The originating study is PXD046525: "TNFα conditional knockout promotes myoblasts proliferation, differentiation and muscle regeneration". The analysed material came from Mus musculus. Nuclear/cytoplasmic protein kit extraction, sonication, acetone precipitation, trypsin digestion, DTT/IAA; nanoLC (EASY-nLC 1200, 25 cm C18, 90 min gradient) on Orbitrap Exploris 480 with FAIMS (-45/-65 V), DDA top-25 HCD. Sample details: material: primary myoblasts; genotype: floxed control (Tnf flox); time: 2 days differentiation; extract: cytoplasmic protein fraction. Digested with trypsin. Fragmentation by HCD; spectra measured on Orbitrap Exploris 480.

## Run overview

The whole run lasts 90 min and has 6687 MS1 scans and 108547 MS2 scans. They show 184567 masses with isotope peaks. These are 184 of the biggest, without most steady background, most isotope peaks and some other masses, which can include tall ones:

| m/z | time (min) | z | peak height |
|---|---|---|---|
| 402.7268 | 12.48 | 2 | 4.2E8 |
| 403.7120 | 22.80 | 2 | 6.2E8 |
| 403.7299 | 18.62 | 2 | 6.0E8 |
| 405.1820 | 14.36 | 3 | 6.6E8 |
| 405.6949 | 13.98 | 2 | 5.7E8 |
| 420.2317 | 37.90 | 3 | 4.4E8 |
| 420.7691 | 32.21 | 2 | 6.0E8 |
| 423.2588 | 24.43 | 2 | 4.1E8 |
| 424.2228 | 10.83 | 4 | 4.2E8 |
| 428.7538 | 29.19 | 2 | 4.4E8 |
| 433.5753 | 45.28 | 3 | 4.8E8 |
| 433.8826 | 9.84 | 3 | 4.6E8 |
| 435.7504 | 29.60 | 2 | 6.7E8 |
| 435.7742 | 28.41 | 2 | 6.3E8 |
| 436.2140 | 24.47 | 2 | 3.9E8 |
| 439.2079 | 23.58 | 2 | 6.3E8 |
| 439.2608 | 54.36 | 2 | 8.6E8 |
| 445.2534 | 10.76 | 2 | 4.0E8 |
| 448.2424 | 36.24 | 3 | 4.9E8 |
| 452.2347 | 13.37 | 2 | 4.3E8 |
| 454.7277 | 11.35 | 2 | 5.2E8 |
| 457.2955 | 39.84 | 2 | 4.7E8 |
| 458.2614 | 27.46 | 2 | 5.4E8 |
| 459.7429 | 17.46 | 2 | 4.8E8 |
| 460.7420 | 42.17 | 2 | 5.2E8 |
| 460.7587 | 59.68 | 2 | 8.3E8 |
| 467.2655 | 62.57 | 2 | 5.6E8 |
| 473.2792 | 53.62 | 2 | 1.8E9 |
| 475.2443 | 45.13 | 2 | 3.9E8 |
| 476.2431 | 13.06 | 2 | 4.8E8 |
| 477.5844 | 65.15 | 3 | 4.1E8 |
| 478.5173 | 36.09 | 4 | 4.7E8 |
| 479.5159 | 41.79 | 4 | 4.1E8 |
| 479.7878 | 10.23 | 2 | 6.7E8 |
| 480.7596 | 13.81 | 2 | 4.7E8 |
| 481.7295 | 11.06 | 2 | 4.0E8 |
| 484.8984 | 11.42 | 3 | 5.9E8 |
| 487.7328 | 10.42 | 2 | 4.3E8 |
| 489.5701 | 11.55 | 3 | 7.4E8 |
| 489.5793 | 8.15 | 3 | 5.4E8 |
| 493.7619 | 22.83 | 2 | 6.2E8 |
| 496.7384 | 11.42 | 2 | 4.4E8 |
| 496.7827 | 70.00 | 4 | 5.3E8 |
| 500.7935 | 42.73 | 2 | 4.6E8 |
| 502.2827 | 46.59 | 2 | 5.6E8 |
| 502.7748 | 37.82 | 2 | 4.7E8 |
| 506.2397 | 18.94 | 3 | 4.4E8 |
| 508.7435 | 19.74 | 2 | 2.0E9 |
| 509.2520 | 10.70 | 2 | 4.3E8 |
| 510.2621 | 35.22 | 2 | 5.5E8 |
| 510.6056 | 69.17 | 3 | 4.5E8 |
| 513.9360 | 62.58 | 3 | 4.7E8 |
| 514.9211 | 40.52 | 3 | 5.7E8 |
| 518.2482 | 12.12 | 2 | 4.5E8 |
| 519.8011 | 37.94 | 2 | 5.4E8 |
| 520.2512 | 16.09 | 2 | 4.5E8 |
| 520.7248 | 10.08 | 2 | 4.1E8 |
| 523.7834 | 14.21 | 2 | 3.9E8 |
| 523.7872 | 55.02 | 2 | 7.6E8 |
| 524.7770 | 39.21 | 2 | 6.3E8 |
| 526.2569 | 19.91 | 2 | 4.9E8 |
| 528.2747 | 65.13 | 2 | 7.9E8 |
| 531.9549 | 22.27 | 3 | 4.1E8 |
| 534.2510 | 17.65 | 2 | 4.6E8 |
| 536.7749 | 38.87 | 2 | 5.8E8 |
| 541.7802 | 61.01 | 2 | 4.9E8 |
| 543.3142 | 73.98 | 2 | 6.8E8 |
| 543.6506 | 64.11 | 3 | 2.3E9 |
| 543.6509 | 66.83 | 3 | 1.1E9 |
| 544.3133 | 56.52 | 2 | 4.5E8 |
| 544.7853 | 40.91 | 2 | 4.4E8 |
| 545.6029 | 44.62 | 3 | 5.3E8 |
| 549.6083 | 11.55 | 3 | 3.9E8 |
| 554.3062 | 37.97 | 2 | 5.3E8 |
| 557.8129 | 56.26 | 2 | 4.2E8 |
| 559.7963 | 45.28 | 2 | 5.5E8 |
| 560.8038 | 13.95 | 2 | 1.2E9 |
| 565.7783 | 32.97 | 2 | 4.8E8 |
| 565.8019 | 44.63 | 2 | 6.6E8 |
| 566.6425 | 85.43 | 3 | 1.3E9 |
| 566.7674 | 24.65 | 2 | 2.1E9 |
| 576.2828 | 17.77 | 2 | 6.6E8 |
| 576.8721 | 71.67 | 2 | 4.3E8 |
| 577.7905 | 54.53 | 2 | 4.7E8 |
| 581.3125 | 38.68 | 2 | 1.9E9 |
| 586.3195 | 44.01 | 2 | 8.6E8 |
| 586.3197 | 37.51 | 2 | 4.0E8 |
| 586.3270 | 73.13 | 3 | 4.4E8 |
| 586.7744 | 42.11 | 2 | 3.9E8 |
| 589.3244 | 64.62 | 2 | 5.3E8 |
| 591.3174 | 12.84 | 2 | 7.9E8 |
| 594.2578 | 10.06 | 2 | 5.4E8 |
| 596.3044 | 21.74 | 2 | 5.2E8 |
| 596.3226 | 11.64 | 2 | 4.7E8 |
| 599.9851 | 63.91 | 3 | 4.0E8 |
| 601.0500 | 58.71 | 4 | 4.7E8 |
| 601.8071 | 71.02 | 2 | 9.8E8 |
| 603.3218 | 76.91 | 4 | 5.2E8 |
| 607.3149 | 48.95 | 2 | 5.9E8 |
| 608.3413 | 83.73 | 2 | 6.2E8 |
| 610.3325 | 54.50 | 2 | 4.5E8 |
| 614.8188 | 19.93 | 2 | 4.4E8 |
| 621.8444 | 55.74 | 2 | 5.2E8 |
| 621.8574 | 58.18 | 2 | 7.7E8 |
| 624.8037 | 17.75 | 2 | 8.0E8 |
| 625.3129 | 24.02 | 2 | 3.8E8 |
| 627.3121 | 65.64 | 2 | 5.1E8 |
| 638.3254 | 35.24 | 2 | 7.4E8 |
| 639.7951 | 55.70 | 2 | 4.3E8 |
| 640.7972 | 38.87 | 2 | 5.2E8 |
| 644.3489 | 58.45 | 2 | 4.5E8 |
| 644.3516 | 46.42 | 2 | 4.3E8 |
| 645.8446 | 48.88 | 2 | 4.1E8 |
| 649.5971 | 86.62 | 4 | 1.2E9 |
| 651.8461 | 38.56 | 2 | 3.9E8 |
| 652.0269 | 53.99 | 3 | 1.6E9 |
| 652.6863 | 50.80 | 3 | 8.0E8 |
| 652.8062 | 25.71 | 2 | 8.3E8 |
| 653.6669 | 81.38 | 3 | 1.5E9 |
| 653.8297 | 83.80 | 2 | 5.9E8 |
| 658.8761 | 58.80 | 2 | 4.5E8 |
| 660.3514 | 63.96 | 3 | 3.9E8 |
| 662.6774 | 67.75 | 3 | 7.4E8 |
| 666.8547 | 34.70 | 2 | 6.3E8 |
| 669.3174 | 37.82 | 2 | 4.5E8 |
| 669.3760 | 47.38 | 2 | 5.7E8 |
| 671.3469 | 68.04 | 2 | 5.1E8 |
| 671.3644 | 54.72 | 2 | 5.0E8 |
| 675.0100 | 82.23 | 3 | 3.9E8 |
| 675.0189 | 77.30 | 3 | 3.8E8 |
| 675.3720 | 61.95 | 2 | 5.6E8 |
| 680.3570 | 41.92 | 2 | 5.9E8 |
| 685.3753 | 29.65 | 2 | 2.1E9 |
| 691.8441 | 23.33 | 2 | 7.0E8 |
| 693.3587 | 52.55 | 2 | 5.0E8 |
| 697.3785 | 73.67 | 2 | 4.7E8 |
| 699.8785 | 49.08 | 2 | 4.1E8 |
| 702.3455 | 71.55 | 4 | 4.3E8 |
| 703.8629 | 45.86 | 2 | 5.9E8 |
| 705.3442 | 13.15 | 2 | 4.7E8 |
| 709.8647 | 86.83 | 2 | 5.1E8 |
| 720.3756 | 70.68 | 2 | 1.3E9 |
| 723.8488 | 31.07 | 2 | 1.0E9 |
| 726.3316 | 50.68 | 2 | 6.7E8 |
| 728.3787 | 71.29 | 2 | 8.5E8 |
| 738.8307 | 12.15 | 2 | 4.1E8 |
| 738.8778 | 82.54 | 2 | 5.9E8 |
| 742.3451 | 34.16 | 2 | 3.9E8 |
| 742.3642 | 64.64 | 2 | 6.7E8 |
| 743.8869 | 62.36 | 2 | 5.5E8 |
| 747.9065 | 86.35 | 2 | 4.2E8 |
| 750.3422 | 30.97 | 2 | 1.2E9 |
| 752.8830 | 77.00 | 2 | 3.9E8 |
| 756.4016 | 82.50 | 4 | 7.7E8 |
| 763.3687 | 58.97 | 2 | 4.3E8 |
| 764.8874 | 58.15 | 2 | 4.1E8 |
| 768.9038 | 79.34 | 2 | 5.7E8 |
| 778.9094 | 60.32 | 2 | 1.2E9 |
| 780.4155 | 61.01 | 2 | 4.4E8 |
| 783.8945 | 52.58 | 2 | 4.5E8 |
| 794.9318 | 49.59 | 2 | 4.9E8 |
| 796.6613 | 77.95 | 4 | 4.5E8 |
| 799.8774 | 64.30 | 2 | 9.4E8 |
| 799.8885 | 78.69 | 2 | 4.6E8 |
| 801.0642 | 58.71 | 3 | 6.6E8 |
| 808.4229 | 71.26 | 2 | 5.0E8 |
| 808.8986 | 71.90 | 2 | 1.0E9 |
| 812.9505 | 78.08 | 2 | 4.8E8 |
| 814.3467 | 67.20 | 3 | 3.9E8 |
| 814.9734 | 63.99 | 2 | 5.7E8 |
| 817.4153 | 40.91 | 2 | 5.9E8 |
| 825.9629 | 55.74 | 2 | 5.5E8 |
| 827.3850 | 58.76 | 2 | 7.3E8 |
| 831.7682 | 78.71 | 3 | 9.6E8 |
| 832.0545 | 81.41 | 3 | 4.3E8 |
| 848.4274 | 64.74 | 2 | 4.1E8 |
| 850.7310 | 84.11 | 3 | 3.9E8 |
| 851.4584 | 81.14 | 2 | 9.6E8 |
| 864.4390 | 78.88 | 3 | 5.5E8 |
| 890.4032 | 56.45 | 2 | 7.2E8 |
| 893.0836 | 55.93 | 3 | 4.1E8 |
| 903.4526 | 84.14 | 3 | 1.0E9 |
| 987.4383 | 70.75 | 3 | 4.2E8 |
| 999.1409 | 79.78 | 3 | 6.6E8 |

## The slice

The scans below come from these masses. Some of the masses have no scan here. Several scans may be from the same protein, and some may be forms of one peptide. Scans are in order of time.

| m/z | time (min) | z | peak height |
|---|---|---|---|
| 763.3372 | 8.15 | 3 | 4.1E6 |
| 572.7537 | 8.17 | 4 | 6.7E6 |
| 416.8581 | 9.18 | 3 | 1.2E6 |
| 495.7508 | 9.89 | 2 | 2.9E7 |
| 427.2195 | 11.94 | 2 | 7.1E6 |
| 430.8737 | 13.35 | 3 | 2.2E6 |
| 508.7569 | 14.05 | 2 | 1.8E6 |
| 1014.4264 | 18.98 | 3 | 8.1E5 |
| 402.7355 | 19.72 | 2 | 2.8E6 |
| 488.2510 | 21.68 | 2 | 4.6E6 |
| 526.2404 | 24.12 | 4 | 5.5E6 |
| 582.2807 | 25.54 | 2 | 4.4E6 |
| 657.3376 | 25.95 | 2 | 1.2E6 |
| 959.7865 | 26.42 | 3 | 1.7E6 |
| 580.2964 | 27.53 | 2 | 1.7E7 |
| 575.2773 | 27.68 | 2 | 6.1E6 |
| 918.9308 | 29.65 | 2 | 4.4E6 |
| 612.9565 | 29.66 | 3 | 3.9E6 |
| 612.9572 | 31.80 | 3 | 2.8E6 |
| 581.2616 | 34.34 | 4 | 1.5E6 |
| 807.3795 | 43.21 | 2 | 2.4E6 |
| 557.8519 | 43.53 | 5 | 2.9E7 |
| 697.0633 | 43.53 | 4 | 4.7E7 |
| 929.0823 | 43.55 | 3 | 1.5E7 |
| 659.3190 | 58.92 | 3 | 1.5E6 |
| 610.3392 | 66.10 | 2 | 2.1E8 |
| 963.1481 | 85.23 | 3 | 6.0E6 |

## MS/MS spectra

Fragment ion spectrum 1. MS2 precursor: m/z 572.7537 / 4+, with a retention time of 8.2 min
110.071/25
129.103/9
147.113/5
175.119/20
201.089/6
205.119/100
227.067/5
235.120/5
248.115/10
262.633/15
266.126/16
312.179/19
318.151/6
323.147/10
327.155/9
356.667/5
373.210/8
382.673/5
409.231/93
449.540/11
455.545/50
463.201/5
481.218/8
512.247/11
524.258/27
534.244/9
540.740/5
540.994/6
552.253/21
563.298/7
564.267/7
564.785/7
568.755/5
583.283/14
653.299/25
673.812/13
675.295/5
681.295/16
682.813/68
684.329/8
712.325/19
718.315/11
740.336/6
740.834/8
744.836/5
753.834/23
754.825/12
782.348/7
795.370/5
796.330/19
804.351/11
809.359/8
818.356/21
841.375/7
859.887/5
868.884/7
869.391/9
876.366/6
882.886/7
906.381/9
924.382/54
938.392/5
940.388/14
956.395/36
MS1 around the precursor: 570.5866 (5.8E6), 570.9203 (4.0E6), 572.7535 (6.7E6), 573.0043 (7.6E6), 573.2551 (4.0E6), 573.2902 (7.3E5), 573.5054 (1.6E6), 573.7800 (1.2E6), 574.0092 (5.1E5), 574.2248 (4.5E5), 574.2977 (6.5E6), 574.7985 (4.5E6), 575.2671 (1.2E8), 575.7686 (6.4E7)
Proposed peptides:
  GAHGGTAEQDPREEAEEDPHR: 0.99
What each peak is:
imm. H	110.071
y1	175.119
int(AE)	201.089
y3²⁺	205.119
int(PH)	235.120
b3-H2O	248.115
y4²⁺	262.633
b3	266.126
y2	312.179
y5-H2O²⁺	318.151
b4	323.147
y5²⁺	327.155
y6-H2O²⁺	382.673
y3	409.231
y11³⁺	455.545
b6-H2O	463.201
b6	481.218
int(PREE)	512.247
y4	524.258
b7-H2O	534.244
y19⁴⁺	540.740
y19⁴⁺ isotope	540.994
b7	552.253
int(PREEA)	583.283
y5	653.299
y11-H2O²⁺	673.812
b8	681.295
y11²⁺	682.813
int(PREEAE)	712.325
b14²⁺	718.315
y12²⁺	740.336
y12²⁺ isotope	740.834
b15-H2O²⁺	744.836
b15²⁺	753.834
y6	782.348
y13²⁺	804.351
b9	809.359
b16²⁺	818.356
y14²⁺	868.884
y14²⁺ isotope	869.391
b17²⁺	882.886
b10-H2O	906.381
b10	924.382
b18²⁺	940.388

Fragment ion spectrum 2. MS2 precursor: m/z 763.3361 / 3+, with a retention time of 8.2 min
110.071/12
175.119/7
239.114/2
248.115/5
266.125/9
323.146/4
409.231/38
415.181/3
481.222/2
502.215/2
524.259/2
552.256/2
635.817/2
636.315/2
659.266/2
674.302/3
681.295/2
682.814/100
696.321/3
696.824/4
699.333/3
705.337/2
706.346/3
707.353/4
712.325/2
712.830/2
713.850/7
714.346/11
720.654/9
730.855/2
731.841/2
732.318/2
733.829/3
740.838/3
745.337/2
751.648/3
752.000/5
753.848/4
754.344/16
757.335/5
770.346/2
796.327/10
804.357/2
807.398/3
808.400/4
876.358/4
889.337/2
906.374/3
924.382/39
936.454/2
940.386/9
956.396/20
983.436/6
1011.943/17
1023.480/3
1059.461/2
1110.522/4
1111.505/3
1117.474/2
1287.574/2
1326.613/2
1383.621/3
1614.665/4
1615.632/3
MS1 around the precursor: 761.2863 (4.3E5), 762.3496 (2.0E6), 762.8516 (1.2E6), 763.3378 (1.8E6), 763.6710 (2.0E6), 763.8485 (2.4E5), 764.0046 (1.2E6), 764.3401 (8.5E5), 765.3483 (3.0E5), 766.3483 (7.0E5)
The same neutral mass as scan 1, at another charge and at about the same time. Shared peaks include scan 1's b8, b10, b18²⁺, y1, y3, y4, y11²⁺ and y13²⁺.
Proposed peptides:
  GAHGGTAEQDPREEAEEDPHR: 0.90
What each peak is:
imm. H	110.071
y1	175.119
b3-H2O	248.115
b3	266.125
b4	323.146
y3	409.231
b11-H2O²⁺	502.215
y4	524.259
b7	552.256
y11-NH3²⁺	674.302
b8	681.295
y11²⁺	682.814
int(PREEAE)	712.325
y19³⁺	720.654
precursor-H2O³⁺	757.335
y13²⁺	804.357
b10-H2O	906.374
b10	924.382
b18²⁺	940.386
y17²⁺	983.436
y18²⁺	1011.943

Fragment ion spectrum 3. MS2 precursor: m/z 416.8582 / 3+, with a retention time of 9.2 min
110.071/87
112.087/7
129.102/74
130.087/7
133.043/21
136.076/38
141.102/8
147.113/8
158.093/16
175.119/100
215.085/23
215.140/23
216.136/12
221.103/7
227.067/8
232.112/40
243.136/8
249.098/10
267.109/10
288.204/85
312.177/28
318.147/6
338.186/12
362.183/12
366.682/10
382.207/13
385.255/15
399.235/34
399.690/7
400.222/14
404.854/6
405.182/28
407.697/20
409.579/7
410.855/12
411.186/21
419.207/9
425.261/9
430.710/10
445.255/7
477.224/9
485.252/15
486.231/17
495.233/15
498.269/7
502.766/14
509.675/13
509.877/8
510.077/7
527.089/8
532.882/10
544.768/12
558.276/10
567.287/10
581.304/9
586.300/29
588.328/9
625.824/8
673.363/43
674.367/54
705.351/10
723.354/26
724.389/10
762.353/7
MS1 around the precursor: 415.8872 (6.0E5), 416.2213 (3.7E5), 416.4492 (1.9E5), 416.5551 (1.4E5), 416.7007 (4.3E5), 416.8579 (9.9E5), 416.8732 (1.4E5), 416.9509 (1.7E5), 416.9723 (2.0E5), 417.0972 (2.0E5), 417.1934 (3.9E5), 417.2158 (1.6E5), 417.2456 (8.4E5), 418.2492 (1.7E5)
Proposed peptides:
  C(cam)VEHHTFYR: 0.99
What each peak is:
imm. H	110.071
imm. R-NH3	112.087
a1	133.043
imm. Y	136.076
y1-NH3	158.093
y1	175.119
a2	232.112
y2	338.186
y5²⁺	362.183
precursor-H2O³⁺	410.855
precursor-NH3³⁺	411.186
y6²⁺	430.710
y3	485.252
y7-H2O²⁺	486.231
y7²⁺	495.233
y8²⁺	544.768
y4	586.300
y5-H2O	705.351
y5	723.354

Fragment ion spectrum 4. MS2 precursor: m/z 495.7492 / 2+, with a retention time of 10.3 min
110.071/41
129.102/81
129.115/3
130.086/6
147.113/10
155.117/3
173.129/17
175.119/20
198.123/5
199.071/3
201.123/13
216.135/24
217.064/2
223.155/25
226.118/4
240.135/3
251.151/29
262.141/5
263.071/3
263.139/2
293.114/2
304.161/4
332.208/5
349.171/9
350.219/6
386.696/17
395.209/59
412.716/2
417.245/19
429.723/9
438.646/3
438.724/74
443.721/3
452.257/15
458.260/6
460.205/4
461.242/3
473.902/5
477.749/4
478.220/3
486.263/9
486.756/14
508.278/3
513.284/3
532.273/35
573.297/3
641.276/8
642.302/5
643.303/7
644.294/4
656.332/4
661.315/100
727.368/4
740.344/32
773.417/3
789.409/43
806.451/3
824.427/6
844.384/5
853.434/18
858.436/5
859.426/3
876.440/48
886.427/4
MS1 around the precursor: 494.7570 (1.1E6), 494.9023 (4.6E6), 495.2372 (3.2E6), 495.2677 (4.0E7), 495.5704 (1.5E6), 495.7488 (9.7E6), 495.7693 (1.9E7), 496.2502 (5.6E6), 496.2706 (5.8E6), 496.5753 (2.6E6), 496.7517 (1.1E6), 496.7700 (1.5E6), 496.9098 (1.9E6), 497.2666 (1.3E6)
Proposed peptides:
  HLVYESDK: 0.99
What each peak is:
imm. H	110.071
y1-H2O	129.102
y1-NH3	130.086
y1	147.113
a2	223.155
b2	251.151
y2	262.141
b3-H2O	332.208
y3	349.171
b3	350.219
y4-H2O	460.205
y4	478.220
b4	513.284
y5	641.276
y6	740.344
b7	844.384
y7	853.434

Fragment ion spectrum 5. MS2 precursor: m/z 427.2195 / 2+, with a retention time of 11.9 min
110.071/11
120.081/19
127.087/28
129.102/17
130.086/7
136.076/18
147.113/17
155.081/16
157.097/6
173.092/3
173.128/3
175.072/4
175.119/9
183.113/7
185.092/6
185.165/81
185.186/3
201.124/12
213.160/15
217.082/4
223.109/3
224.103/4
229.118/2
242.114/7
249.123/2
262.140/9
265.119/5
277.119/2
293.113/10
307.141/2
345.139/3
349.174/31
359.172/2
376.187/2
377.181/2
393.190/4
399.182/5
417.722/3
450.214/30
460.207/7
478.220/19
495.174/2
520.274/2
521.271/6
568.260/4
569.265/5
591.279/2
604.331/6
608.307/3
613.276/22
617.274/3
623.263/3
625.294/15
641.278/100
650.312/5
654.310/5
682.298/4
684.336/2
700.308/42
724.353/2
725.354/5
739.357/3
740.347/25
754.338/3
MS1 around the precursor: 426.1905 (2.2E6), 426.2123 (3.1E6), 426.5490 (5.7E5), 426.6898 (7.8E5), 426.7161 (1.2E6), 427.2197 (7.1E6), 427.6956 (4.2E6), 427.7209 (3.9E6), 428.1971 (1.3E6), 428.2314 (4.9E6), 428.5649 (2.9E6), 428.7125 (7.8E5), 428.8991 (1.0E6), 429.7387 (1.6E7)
Relative to scan 4, the neutral mass is about 137.06 Da lighter. Shared peaks include scan 4's y1, y2, y3, y4, y5 and y6. Moved by the same mass: scan 4's b3 to 213.160 (b2 here).
Proposed peptides:
  LVYESDK: 0.99
What each peak is:
y1-H2O	129.102
y1-NH3	130.086
imm. Y	136.076
y1	147.113
a2	185.165
b2	213.160
int(ES)	217.082
y2	262.140
int(YE-CO)	265.119
int(YE)	293.113
y3	349.174
y4-H2O	460.207
y4	478.220
int(YESD)	495.174
y5-H2O	623.263
y5	641.278
y6	740.347

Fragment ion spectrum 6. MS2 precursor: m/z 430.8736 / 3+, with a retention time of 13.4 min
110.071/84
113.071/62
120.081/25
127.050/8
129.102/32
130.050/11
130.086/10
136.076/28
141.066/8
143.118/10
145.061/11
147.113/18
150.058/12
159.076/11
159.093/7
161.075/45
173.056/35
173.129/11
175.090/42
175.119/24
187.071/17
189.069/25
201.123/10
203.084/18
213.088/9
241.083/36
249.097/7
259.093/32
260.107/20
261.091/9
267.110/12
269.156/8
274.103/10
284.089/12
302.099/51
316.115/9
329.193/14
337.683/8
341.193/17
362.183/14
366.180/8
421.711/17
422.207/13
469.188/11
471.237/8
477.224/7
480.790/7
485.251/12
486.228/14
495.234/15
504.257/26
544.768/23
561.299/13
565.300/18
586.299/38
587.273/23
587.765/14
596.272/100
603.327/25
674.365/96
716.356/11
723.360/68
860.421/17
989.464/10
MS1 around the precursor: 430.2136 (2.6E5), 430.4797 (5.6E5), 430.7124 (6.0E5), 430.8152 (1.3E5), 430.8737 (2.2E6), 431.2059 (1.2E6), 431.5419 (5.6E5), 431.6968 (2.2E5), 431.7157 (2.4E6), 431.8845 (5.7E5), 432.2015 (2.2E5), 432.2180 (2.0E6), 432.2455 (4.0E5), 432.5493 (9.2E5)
Relative to scan 3, this peptide measures about 42.05 Da heavier. Shared peaks include that scan's y1, y3, y4, y5, y5²⁺, y7²⁺ and y8²⁺.
Proposed peptides:
  VCVEHHTFYR: 0.99
What each peak is:
imm. H	110.071
imm. F	120.081
imm. Y	136.076
a2	175.090
y1	175.119
b2	203.084
int(EH-H2O)	249.097
int(EH)	267.110
y5²⁺	362.183
int(VEH)	366.180
y6-H2O²⁺	421.711
int(CVEH)	469.188
b8²⁺	477.224
y3	485.251
y7-H2O²⁺	486.228
y7²⁺	495.234
y8²⁺	544.768
y4	586.299
y9-H2O²⁺	587.273
y9-NH3²⁺	587.765
y9²⁺	596.272
y5	723.360
y6	860.421
y7	989.464

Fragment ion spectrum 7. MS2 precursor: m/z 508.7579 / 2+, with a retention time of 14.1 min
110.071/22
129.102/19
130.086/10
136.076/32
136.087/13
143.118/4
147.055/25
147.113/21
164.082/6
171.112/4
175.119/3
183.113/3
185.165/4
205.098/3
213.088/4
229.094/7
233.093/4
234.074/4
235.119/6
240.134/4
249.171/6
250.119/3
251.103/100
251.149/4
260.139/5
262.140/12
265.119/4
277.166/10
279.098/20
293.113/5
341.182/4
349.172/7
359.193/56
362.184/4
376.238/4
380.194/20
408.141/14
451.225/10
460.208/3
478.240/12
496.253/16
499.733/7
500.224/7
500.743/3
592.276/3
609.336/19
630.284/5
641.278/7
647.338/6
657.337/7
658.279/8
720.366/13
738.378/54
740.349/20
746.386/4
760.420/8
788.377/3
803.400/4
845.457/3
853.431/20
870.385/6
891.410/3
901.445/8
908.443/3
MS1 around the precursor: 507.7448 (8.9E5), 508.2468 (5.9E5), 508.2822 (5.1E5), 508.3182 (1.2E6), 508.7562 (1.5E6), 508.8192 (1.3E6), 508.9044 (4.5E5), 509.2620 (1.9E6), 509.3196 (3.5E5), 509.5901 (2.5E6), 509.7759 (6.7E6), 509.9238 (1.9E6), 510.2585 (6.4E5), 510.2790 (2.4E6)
Compared with scan 4, the neutral mass is about 26.02 Da heavier. The peaks in common include scan 4's y1, y2, y3, y5, y6 and y7. Shifted by that mass: scan 4's b2 to 277.166, b3 to 376.238.
Proposed peptides:
  (+26)-HLVYESDK: 0.85
  something else: 0.15
What each peak is:
imm. H	110.071
y1-H2O	129.102
y1-NH3	130.086
imm. Y	136.076
a1	136.087
y1	147.113
b1	164.082
a2	249.171
y2	262.140
b2	277.166
y3	349.172
b3	376.238
y4-H2O	460.208
y5	641.278
y6	740.349
y7	853.431

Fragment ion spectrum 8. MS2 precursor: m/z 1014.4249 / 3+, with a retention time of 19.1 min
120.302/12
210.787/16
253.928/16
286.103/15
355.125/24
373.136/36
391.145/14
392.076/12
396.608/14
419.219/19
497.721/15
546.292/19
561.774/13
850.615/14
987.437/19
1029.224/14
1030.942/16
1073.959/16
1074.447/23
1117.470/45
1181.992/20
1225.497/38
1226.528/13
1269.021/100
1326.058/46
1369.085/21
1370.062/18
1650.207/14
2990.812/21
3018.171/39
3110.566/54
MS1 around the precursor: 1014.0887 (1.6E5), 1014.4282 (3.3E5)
Proposed peptides:
  DSTSLSSESSSSSSESEEDVGEYQPHHR at M+1: 0.90
What each peak is:
b3-H2O	286.103
b4-H2O	373.136
b4	391.145
y4	546.292
y9²⁺	561.774
y19²⁺	1073.959
y20²⁺	1117.470
y21²⁺	1181.992
y22²⁺	1225.497
y23²⁺	1269.021
y25²⁺	1369.085

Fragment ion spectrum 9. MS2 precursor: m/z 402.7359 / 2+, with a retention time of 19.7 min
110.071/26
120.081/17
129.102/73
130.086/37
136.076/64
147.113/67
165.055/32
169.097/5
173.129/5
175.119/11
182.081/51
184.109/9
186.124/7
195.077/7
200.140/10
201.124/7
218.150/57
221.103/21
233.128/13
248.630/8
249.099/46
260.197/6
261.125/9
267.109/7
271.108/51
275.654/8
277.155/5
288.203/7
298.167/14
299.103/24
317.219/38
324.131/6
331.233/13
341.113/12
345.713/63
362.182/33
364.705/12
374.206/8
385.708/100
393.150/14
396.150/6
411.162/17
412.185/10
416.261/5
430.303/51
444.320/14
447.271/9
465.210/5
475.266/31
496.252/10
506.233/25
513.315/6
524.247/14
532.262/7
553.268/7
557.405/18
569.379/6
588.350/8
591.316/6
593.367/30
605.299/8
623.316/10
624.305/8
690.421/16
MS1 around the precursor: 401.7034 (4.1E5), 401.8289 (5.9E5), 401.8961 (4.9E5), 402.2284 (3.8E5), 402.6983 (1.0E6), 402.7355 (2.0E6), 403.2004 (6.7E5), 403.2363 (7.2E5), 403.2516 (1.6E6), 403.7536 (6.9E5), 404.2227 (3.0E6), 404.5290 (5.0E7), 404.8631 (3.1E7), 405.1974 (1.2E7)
Proposed peptides:
  NPYLVAK: 0.99
What each peak is:
y1-H2O	129.102
y1-NH3	130.086
imm. Y	136.076
y1	147.113
a2	184.109
b2-NH3	195.077
y2-H2O	200.140
y2-NH3	201.124
y2	218.150
y3	317.219
y6²⁺	345.713
int(PYL)	374.206
y4	430.303
y5	593.367
y6	690.421

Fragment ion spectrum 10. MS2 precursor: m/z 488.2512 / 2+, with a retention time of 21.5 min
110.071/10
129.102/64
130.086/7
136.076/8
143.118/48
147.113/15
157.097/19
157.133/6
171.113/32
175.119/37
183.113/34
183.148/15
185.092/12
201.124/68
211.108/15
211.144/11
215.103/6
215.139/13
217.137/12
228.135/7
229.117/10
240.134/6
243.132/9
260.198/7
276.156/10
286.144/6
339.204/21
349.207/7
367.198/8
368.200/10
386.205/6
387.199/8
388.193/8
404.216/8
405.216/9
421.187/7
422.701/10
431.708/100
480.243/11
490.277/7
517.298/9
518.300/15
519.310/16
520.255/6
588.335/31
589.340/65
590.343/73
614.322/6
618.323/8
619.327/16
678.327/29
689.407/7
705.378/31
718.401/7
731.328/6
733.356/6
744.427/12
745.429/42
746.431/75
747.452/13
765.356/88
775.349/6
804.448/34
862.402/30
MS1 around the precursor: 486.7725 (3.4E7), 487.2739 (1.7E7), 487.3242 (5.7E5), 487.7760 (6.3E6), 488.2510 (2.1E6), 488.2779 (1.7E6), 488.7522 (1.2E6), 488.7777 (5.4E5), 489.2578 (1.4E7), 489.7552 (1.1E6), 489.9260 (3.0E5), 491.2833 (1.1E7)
Proposed peptides:
  LPSGTVMDR: 0.99
What each peak is:
y1	175.119
a2	183.148
b2	211.144
y3	421.187
y8-H2O²⁺	422.701
y8²⁺	431.708
y4	520.255
y6	678.327
y7	765.356
y8	862.402
Likely interfering peptide: EVGVALQEK, charge 2, m/z 486.77; its peaks: y1 147.113, b2 229.117, y2 276.156, y3 404.216, y4 517.298, y5 588.335, y7 744.427

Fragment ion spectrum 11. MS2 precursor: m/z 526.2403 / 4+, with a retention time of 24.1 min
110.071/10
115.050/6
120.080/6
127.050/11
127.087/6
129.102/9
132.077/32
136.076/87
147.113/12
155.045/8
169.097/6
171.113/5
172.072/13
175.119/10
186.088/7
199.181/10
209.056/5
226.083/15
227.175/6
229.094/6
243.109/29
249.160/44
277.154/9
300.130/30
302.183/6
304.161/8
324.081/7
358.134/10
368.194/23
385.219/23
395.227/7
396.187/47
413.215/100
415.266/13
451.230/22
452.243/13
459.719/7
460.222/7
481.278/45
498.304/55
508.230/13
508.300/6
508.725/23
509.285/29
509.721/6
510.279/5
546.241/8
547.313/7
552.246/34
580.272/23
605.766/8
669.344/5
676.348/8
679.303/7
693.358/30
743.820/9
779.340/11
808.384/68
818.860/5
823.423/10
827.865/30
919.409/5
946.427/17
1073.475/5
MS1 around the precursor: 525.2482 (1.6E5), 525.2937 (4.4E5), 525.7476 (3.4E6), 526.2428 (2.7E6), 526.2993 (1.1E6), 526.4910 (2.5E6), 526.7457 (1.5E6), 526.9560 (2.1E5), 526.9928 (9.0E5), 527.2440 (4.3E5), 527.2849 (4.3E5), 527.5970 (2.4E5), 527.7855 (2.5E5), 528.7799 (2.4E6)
Proposed peptides:
  YLGNPAEFHDSSDHHTFK: 0.99
What each peak is:
imm. H	110.071
imm. F	120.080
y1-H2O	129.102
imm. Y	136.076
y1	147.113
a2	249.160
b2	277.154
y3	395.227
y14³⁺	552.246
y10²⁺	605.766
y5	669.344
y11²⁺	679.303
y12²⁺	743.820
y13²⁺	779.340
y14-H2O²⁺	818.860
y14²⁺	827.865
y9	1073.475

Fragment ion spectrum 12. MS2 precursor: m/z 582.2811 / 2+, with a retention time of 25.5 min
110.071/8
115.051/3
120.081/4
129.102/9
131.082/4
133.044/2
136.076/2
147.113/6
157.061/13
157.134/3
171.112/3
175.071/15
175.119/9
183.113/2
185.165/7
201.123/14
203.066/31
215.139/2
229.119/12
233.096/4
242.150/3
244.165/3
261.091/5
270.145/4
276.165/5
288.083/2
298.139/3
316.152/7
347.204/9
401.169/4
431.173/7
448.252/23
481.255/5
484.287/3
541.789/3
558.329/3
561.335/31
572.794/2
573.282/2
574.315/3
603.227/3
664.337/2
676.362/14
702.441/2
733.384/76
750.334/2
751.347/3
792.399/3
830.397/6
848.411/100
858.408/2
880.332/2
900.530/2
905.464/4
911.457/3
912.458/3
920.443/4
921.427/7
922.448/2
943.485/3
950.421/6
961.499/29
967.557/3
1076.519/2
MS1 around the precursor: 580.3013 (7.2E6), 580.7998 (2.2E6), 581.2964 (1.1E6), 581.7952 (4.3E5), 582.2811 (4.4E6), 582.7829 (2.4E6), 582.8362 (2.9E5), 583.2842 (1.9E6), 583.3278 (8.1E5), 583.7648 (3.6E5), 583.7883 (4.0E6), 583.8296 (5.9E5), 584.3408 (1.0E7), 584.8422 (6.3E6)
Proposed peptides:
  SDLDGDLTATR: 0.99
What each peak is:
a2	175.071
y1	175.119
int(DL-CO)	201.123
b2	203.066
int(LT)	215.139
int(DL)	229.119
y2	276.165
int(DGD)	288.083
b3-H2O	298.139
b3	316.152
y3	347.204
int(DLDG)	401.169
b4	431.173
y4	448.252
y9²⁺	481.255
y5	561.335
b6	603.227
y6	676.362
y7	733.384
y8-H2O	830.397
y8	848.411
y9-H2O	943.485
y9	961.499
y10	1076.519

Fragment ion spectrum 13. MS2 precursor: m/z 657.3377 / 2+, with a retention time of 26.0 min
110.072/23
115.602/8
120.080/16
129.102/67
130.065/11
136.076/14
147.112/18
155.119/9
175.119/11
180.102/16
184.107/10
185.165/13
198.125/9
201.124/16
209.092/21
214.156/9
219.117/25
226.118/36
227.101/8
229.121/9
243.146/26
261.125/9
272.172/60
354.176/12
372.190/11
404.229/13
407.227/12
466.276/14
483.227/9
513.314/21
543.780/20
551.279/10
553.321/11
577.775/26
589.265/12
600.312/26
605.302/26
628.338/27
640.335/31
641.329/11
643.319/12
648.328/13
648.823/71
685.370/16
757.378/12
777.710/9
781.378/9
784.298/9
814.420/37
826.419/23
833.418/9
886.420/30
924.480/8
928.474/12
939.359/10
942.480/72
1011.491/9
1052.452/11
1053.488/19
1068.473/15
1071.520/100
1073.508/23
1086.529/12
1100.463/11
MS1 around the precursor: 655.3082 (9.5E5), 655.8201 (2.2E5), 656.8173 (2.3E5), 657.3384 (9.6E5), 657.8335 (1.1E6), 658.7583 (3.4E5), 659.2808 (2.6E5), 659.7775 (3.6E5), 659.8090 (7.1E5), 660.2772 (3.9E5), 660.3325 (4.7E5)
Proposed peptides:
  NKEQWDQLPR: 0.99
What each peak is:
y1	175.119
b2-NH3	226.118
b2	243.146
y2	272.172
b3-H2O	354.176
b3	372.190
y4	513.314
y9²⁺	600.312
y5	628.338
precursor-H2O²⁺	648.328
precursor-NH3²⁺	648.823
y6	814.420
y7	942.480
y8	1071.520

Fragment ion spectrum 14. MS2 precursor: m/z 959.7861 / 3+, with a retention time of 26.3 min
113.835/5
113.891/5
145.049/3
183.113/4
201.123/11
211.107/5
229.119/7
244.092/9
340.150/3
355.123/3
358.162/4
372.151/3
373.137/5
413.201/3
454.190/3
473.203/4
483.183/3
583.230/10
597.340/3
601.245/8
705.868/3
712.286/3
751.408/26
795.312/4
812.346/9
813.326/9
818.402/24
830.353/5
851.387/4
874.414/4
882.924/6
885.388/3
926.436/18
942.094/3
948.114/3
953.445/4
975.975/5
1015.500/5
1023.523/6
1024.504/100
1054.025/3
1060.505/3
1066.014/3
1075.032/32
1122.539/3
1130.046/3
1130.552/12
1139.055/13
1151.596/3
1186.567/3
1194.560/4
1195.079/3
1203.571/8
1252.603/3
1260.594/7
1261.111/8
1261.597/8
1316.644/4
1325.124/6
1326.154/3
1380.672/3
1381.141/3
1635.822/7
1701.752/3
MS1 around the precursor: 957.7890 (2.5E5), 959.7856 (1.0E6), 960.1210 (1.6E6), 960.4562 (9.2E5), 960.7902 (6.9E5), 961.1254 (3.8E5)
Proposed peptides:
  EVENEQTPVSEPEEEKGSQPGPPVER: 0.99
What each peak is:
a2	201.123
b2-H2O	211.107
b2	229.119
int(EN)	244.092
b3-H2O	340.150
int(ENE-H2O)	355.123
b3	358.162
int(NEQ)	372.151
int(ENE)	373.137
int(PVSE)	413.201
b4-H2O	454.190
int(NEQT)	473.203
b5-H2O	583.230
y5	597.340
b5	601.245
b6-NH3	712.286
y7	751.408
b7-H2O	812.346
b7-NH3	813.326
y15²⁺	818.402
b7	830.353
y16-NH3²⁺	874.414
y16²⁺	882.924
y17²⁺	926.436
y18²⁺	975.975
y19-H2O²⁺	1015.500
y10	1023.523
y19²⁺	1024.504
y20-H2O²⁺	1066.014
y20²⁺	1075.032
y21-H2O²⁺	1130.046
y21-NH3²⁺	1130.552
y21²⁺	1139.055
y22-H2O²⁺	1194.560
y22-NH3²⁺	1195.079
y22²⁺	1203.571
y23²⁺	1260.594
y24²⁺	1325.124
y15	1635.822

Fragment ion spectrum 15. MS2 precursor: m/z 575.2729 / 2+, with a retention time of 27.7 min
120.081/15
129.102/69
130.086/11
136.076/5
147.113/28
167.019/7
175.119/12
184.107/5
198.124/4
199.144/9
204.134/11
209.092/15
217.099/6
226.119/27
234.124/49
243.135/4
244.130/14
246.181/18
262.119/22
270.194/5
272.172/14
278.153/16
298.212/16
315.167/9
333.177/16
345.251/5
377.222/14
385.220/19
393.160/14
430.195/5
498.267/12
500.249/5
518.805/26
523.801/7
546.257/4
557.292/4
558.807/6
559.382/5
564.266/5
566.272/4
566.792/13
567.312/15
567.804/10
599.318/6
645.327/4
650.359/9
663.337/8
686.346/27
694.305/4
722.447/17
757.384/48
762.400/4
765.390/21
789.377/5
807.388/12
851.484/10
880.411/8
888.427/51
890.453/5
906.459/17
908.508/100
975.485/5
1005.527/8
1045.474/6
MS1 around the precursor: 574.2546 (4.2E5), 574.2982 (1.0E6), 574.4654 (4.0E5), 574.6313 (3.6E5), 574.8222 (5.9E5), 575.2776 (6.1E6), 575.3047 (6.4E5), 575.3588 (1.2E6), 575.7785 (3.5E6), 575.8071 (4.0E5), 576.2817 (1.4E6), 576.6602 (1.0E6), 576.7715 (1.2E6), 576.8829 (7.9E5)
Proposed peptides:
  NFMASTPEPR: 0.99
What each peak is:
imm. F	120.081
y1	175.119
a2	234.124
b2	262.119
y2	272.172
b3	393.160
y4	498.267
precursor-H2O²⁺	566.272
y5	599.318
y6	686.346
y7	757.384
y8	888.427

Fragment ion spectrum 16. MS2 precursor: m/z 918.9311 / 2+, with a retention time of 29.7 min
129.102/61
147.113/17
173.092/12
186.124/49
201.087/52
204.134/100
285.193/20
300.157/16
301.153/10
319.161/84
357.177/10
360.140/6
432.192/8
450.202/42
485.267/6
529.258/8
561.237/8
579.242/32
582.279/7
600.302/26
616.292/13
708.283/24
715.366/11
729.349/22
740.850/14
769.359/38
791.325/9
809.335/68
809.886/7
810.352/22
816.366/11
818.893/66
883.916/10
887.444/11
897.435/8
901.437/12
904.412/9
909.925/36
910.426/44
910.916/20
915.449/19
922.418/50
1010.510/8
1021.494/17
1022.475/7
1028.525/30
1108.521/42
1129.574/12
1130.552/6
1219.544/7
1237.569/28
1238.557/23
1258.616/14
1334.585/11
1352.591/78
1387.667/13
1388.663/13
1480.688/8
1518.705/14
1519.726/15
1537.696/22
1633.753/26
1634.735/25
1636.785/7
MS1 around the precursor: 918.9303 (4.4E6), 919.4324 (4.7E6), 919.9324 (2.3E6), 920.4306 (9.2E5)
Proposed peptides:
  AEVGKDESVITEEMN(deam)GK: 0.99
What each peak is:
y1-H2O	129.102
y1	147.113
a2	173.092
y2-H2O	186.124
b2	201.087
y2	204.134
int(VGK)	285.193
b3	300.157
y3-H2O	301.153
y3	319.161
b4	357.177
int(TEE)	360.140
y4-H2O	432.192
y4	450.202
b5	485.267
y5-H2O	561.237
y5	579.242
b6	600.302
y6	708.283
b7	729.349
y13²⁺	740.850
y14²⁺	769.359
y7-H2O	791.325
y7	809.335
y15-H2O²⁺	809.886
b8	816.366
y15²⁺	818.893
a9	887.444
b9-H2O	897.435
y8-H2O	904.412
precursor-H2O²⁺	909.925
precursor-NH3²⁺	910.426
b9	915.449
y8	922.418
b10-H2O	1010.510
y9	1021.494
b10	1028.525
y10	1108.521
b11	1129.574
y11-H2O	1219.544
y11	1237.569
b12	1258.616
y12-H2O	1334.585
y12	1352.591
b13	1387.667
b13 isotope	1388.663
y13	1480.688
b14	1518.705
y14	1537.696
b15	1633.753
y15	1636.785

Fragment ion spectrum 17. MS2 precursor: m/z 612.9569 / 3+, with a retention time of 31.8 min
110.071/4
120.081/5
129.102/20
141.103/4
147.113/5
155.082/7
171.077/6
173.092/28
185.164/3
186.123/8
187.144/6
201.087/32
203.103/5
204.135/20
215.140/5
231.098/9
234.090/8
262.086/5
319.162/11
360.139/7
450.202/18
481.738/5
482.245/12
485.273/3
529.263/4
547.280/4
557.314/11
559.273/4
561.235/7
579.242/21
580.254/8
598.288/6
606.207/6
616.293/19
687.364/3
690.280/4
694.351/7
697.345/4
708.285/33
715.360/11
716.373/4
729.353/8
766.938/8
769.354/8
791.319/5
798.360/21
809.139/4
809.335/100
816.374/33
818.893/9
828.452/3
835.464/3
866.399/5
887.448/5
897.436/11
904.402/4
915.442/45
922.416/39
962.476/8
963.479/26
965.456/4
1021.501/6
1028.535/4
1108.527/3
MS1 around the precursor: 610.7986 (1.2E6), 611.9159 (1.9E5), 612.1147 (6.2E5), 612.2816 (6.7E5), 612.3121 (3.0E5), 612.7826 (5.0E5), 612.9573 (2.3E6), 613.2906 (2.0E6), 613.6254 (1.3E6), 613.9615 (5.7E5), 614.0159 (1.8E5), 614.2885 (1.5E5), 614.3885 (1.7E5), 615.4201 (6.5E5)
The same neutral mass as scan 16, at another charge, but 2 min later. Recurring here: that scan's y5, y6, y7, y8, y9, y10, y14²⁺ and y15²⁺.
Proposed peptides:
  AEVGKDESVITEEMN(deam)GK: 0.99
What each peak is:
y1-H2O	129.102
y1	147.113
a2	173.092
y2-H2O	186.123
int(IT-CO)	187.144
b2	201.087
int(TE-CO)	203.103
y2	204.135
int(IT)	215.140
int(TE)	231.098
y3	319.162
int(TEE)	360.139
y4	450.202
b5	485.273
y5-H2O	561.235
y5	579.242
y6-H2O	690.280
y6	708.285
y14²⁺	769.354
y7-H2O	791.319
b8-H2O	798.360
y7	809.335
b8	816.374
y15²⁺	818.893
a9	887.448
b9-H2O	897.436
y8-H2O	904.402
b9	915.442
y8	922.416
y9	1021.501
b10	1028.535
y10	1108.527

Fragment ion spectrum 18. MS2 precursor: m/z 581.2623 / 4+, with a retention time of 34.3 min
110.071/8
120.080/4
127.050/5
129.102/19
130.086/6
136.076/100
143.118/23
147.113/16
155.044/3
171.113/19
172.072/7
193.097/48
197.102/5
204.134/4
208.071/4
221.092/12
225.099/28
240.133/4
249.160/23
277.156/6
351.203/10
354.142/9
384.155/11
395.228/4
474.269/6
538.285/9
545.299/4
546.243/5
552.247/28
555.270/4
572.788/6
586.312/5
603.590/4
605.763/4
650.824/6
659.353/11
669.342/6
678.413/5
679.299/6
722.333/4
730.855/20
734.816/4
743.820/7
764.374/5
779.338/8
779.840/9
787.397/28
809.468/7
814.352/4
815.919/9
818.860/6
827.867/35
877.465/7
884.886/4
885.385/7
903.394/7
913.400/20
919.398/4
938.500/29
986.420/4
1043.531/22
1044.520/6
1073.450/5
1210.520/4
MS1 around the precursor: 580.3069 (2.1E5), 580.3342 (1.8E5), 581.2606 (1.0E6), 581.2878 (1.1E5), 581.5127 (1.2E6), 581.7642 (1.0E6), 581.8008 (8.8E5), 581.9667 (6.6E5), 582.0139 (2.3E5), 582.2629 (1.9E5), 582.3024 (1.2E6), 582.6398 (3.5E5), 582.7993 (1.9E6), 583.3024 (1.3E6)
Compared with scan 11, the neutral mass is about 220.09 Da heavier. Recurring here: scan 11's y3, y5, y10²⁺, y11²⁺, y12²⁺, y13²⁺, y14²⁺ and y14³⁺.
Proposed peptides:
  GYYLGNPAEFHDSSDHHTFK: 0.99
What each peak is:
imm. H	110.071
imm. F	120.080
y1-H2O	129.102
y1-NH3	130.086
imm. Y	136.076
int(LG-CO)	143.118
y1	147.113
int(LG)	171.113
int(GN)	172.072
a2	193.097
b2	221.092
y2-NH3	277.156
b3	384.155
y3	395.228
y14³⁺	552.247
y10²⁺	605.763
y5	669.342
y11²⁺	679.299
y12-H2O²⁺	734.816
y12²⁺	743.820
y13²⁺	779.338
y13²⁺ isotope	779.840
y14-H2O²⁺	818.860
y14²⁺	827.867
y15²⁺	884.886
y15²⁺ isotope	885.385
y16²⁺	913.400
y10	1210.520

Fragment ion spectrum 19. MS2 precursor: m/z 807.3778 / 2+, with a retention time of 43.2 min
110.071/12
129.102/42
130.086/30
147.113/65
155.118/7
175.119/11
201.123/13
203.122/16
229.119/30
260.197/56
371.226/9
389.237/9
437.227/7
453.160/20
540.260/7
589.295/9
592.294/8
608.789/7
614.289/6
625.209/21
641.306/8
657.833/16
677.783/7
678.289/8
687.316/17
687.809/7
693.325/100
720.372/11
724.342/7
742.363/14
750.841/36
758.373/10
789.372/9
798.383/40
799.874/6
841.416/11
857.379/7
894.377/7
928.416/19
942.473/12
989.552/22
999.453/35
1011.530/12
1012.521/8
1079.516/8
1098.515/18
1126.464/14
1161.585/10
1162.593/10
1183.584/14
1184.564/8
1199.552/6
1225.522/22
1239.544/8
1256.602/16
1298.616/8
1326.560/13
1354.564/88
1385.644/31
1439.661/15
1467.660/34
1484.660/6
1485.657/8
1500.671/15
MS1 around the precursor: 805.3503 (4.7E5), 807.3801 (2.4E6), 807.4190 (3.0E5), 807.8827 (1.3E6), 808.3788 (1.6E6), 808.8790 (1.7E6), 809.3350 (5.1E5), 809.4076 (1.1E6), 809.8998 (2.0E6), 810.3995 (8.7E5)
Proposed peptides: unidentified

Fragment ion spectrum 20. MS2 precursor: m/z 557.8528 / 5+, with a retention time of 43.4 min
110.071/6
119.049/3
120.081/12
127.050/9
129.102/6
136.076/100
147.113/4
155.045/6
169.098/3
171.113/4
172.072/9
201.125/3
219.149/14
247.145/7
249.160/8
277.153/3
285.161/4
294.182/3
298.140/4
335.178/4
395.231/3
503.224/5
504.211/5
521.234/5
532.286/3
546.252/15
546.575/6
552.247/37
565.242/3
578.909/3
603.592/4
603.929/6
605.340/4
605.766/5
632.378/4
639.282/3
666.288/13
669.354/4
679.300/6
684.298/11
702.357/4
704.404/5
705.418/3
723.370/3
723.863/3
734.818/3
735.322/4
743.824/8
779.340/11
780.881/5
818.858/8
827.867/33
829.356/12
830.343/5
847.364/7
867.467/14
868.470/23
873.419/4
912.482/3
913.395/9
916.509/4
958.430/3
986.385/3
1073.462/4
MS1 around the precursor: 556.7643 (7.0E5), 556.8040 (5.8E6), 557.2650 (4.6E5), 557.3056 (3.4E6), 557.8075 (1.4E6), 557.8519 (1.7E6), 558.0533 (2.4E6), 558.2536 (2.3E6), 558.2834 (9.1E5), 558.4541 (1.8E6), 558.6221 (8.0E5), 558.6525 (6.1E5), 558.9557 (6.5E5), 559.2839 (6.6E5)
Compared with scan 18, the neutral mass is about 463.21 Da heavier. Recurring here: scan 18's y3, y10²⁺, y11²⁺, y12²⁺, y13²⁺, y14²⁺, y14³⁺ and y16²⁺. Moved by the same mass: scan 18's b2 to 684.298 (b6 here), b3 to 847.364 (b7 here).
Proposed peptides:
  QATYGYYLGNPAEFHDSSDHHTFK: 0.99
What each peak is:
imm. H	110.071
imm. F	120.081
y1-H2O	129.102
imm. Y	136.076
y1	147.113
int(PA)	169.098
int(LG)	171.113
int(GN)	172.072
y2-NH3	277.153
y2	294.182
int(PAE)	298.140
y5²⁺	335.178
y3	395.231
b5-H2O	503.224
b5-NH3	504.211
b5	521.234
y4	532.286
y14³⁺	552.247
y10²⁺	605.766
b6-H2O	666.288
y11²⁺	679.300
b6	684.298
y12-H2O²⁺	734.818
y12-H2O²⁺ isotope	735.322
y12²⁺	743.824
y13²⁺	779.340
y14-H2O²⁺	818.858
y14²⁺	827.867
b7-H2O	829.356
b7-NH3	830.343
b7	847.364
y16²⁺	913.395
y8	958.430
y9	1073.462

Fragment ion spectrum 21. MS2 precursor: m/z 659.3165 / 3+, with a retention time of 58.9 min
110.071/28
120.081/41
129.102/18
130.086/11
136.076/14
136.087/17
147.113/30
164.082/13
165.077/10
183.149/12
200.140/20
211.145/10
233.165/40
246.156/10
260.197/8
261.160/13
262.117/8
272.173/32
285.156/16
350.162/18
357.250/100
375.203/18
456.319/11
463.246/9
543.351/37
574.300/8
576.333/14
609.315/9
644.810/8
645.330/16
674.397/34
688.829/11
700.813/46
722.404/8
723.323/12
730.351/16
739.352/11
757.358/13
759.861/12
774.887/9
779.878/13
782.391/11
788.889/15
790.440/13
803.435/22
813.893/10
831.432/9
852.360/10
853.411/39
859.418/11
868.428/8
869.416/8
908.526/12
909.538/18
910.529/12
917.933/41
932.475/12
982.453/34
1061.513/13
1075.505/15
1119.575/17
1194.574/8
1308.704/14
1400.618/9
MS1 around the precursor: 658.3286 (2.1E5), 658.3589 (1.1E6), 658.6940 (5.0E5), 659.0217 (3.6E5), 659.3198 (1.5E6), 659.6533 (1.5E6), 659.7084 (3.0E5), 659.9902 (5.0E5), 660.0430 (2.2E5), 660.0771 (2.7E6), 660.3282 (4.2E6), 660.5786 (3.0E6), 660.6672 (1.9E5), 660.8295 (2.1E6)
Proposed peptides:
  (+26)-HWILPQDYDHAQAEAR: 0.85
  something else: 0.15
What each peak is:
imm. H	110.071
imm. Y	136.076
a1	136.087
b1	164.082
y2	246.156
b2	350.162
y3	375.203
b3	463.246
y5	574.300
b4	576.333
y6	645.330
y12²⁺	700.813
y13²⁺	757.358
y7	782.391
y14²⁺	813.893
b8-H2O	1061.513
b9	1194.574
y12	1400.618

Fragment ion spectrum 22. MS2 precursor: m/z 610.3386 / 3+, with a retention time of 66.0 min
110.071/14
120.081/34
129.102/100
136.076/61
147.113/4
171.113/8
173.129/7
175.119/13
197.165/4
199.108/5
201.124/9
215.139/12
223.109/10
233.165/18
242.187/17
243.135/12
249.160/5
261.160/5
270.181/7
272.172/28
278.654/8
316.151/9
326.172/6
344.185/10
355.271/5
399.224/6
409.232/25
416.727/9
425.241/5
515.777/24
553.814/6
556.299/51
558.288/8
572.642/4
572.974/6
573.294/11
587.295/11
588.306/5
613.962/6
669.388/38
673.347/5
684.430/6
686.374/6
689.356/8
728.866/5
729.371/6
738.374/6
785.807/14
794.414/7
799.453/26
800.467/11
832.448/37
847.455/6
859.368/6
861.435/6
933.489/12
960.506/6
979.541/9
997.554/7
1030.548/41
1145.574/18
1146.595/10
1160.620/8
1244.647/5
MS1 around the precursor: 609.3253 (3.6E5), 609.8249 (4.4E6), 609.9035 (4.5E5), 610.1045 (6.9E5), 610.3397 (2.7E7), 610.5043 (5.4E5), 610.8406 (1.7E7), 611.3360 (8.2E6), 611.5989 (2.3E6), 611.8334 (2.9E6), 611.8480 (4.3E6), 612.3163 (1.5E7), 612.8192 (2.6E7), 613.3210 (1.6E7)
Proposed peptides:
  IKLETVDPTYIFHPR: 0.98
What each peak is:
imm. H	110.071
imm. F	120.081
imm. Y	136.076
int(PT-CO)	171.113
int(TV-CO)	173.129
y1	175.119
int(PT)	199.108
int(TV)	201.124
int(LE-CO)	215.139
int(IF-CO)	233.165
b2	242.187
int(LE)	243.135
int(IF)	261.160
y2	272.172
y4²⁺	278.654
int(TVD)	316.151
int(LET-H2O)	326.172
int(LET)	344.185
b3	355.271
y3	409.232
y6²⁺	416.727
y8²⁺	515.777
y4	556.299
y14³⁺	572.642
y14³⁺ isotope	572.974
y9²⁺	573.294
y5	669.388
y11²⁺	673.347
b6	684.430
y12-H2O²⁺	728.866
y12-H2O²⁺ isotope	729.371
y13²⁺	794.414
b7	799.453
y6	832.448
y7	933.489
b9-H2O	979.541
b9	997.554
y8	1030.548
y9	1145.574
b10	1160.620
y10	1244.647

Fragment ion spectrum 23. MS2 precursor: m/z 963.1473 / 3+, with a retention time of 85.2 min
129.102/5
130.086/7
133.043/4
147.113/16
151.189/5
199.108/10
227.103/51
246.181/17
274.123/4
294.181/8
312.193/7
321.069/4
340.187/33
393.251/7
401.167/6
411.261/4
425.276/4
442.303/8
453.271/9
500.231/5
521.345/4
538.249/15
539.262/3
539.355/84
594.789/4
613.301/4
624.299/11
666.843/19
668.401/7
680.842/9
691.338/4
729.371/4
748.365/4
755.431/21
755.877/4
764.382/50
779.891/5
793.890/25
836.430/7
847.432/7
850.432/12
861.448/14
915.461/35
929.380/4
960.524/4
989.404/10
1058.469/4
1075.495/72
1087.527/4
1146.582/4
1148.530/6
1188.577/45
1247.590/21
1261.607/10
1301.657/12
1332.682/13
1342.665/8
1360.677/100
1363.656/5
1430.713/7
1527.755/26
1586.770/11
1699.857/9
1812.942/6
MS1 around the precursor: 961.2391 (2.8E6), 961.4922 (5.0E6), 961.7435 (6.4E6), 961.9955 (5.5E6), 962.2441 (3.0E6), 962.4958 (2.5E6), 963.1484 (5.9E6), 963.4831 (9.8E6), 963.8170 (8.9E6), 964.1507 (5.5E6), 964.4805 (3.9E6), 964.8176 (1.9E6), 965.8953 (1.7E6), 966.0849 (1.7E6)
Proposed peptides:
  VN(deam)GEVPHLDLDGLPEIIC(cam)C(cam)SEPPVVK: 0.95
What each peak is:
y1-H2O	129.102
y1-NH3	130.086
imm. C(cam)	133.043
y1	147.113
int(PE-CO)	199.108
int(PE)	227.103
y2	246.181
int(IC(cam))	274.123
int(PPV)	294.181
int(C(cam)C(cam))	321.069
int(LPE)	340.187
int(PPVV)	393.251
b4	401.167
y4-NH3	425.276
y4	442.303
int(LPEI)	453.271
b5	500.231
y9²⁺	538.249
y5	539.355
y10²⁺	594.789
int(PEIIC(cam))	613.301
b12²⁺	624.299
y6	668.401
b13²⁺	680.842
int(PHLDLD)	691.338
b14²⁺	729.371
y7	755.431
y13²⁺	764.382
b15²⁺	793.890
b8	847.432
b16²⁺	850.432
y8	915.461
y9-NH3	1058.469
y9	1075.495
y10	1188.577
b12	1247.590
y11	1301.657
a13	1332.682
b13-H2O	1342.665
b13	1360.677
y12	1430.713
y13	1527.755
b15	1586.770
b16	1699.857
b17	1812.942

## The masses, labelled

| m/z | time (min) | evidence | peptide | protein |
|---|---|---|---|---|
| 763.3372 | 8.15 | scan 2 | GAHGGTAEQDPREEAEEDPHR | Epb41l2 |
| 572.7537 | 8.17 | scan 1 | GAHGGTAEQDPREEAEEDPHR | Epb41l2 |
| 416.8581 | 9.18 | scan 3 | C(cam)VEHHTFYR | Epb41l2 |
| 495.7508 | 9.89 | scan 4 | HLVYESDK | Rcn1 |
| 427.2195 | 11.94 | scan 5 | LVYESDK | Rcn1 |
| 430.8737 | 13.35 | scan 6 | VCVEHHTFYR | Epb41l2 |
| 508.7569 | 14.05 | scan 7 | (+26)-HLVYESDK | Rcn1 |
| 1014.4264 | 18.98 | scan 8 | DSTSLSSESSSSSSESEEDVGEYQPHHR at M+1 | Epb41l2 |
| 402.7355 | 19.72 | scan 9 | NPYLVAK | Ube4b |
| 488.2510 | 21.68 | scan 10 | LPSGTVMDR | Ube4b |
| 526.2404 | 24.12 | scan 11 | YLGNPAEFHDSSDHHTFK | Rcn1 |
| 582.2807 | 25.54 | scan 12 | SDLDGDLTATR | Rcn1 |
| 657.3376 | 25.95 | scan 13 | NKEQWDQLPR | Ube4b |
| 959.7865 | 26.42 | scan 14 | EVENEQTPVSEPEEEKGSQPGPPVER | Epb41l2 |
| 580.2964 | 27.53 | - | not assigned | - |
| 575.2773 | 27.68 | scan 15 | NFMASTPEPR | Epb41l2 |
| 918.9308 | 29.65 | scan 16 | AEVGKDESVITEEMN(deam)GK | Epb41l2 |
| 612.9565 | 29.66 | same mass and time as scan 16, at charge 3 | AEVGKDESVITEEMN(deam)GK | Epb41l2 |
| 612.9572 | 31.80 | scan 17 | AEVGKDESVITEEMN(deam)GK | Epb41l2 |
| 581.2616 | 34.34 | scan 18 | GYYLGNPAEFHDSSDHHTFK | Rcn1 |
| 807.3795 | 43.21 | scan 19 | not assigned | - |
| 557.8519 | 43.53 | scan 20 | QATYGYYLGNPAEFHDSSDHHTFK | Rcn1 |
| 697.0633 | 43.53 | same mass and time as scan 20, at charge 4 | QATYGYYLGNPAEFHDSSDHHTFK | Rcn1 |
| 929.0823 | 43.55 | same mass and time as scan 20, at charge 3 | QATYGYYLGNPAEFHDSSDHHTFK | Rcn1 |
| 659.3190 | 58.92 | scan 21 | (+26)-HWILPQDYDHAQAEAR | Rcn1 |
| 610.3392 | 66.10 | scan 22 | IKLETVDPTYIFHPR | Ube4b |
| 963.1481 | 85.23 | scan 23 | VN(deam)GEVPHLDLDGLPEIIC(cam)C(cam)SEPPVVK | Epb41l2 |

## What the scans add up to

- Scans 1, 2, 3, 6, 8, 14, 15, 16, 17 and 23: 8 peptides of Band 4.1-like protein 2 (Epb41l2, O70318). These scans cover residues 29-54, 480-489, 637-646, 679-695, 716-743 and 811-857 of its 988 residues.
- Scans 4, 5, 7, 11, 12, 18, 20 and 21: 7 peptides of Reticulocalbin-1 (Rcn1, Q05186). These scans cover residues 136-159, 172-182 and 265-288 of its 325 residues.
- Scans 9, 10, 13 and 22: 4 peptides of Ubiquitin conjugation factor E4 B (Ube4b, Q9ES00). These scans cover residues 572-586, 798-804, 928-937 and 1118-1126 of its 1173 residues.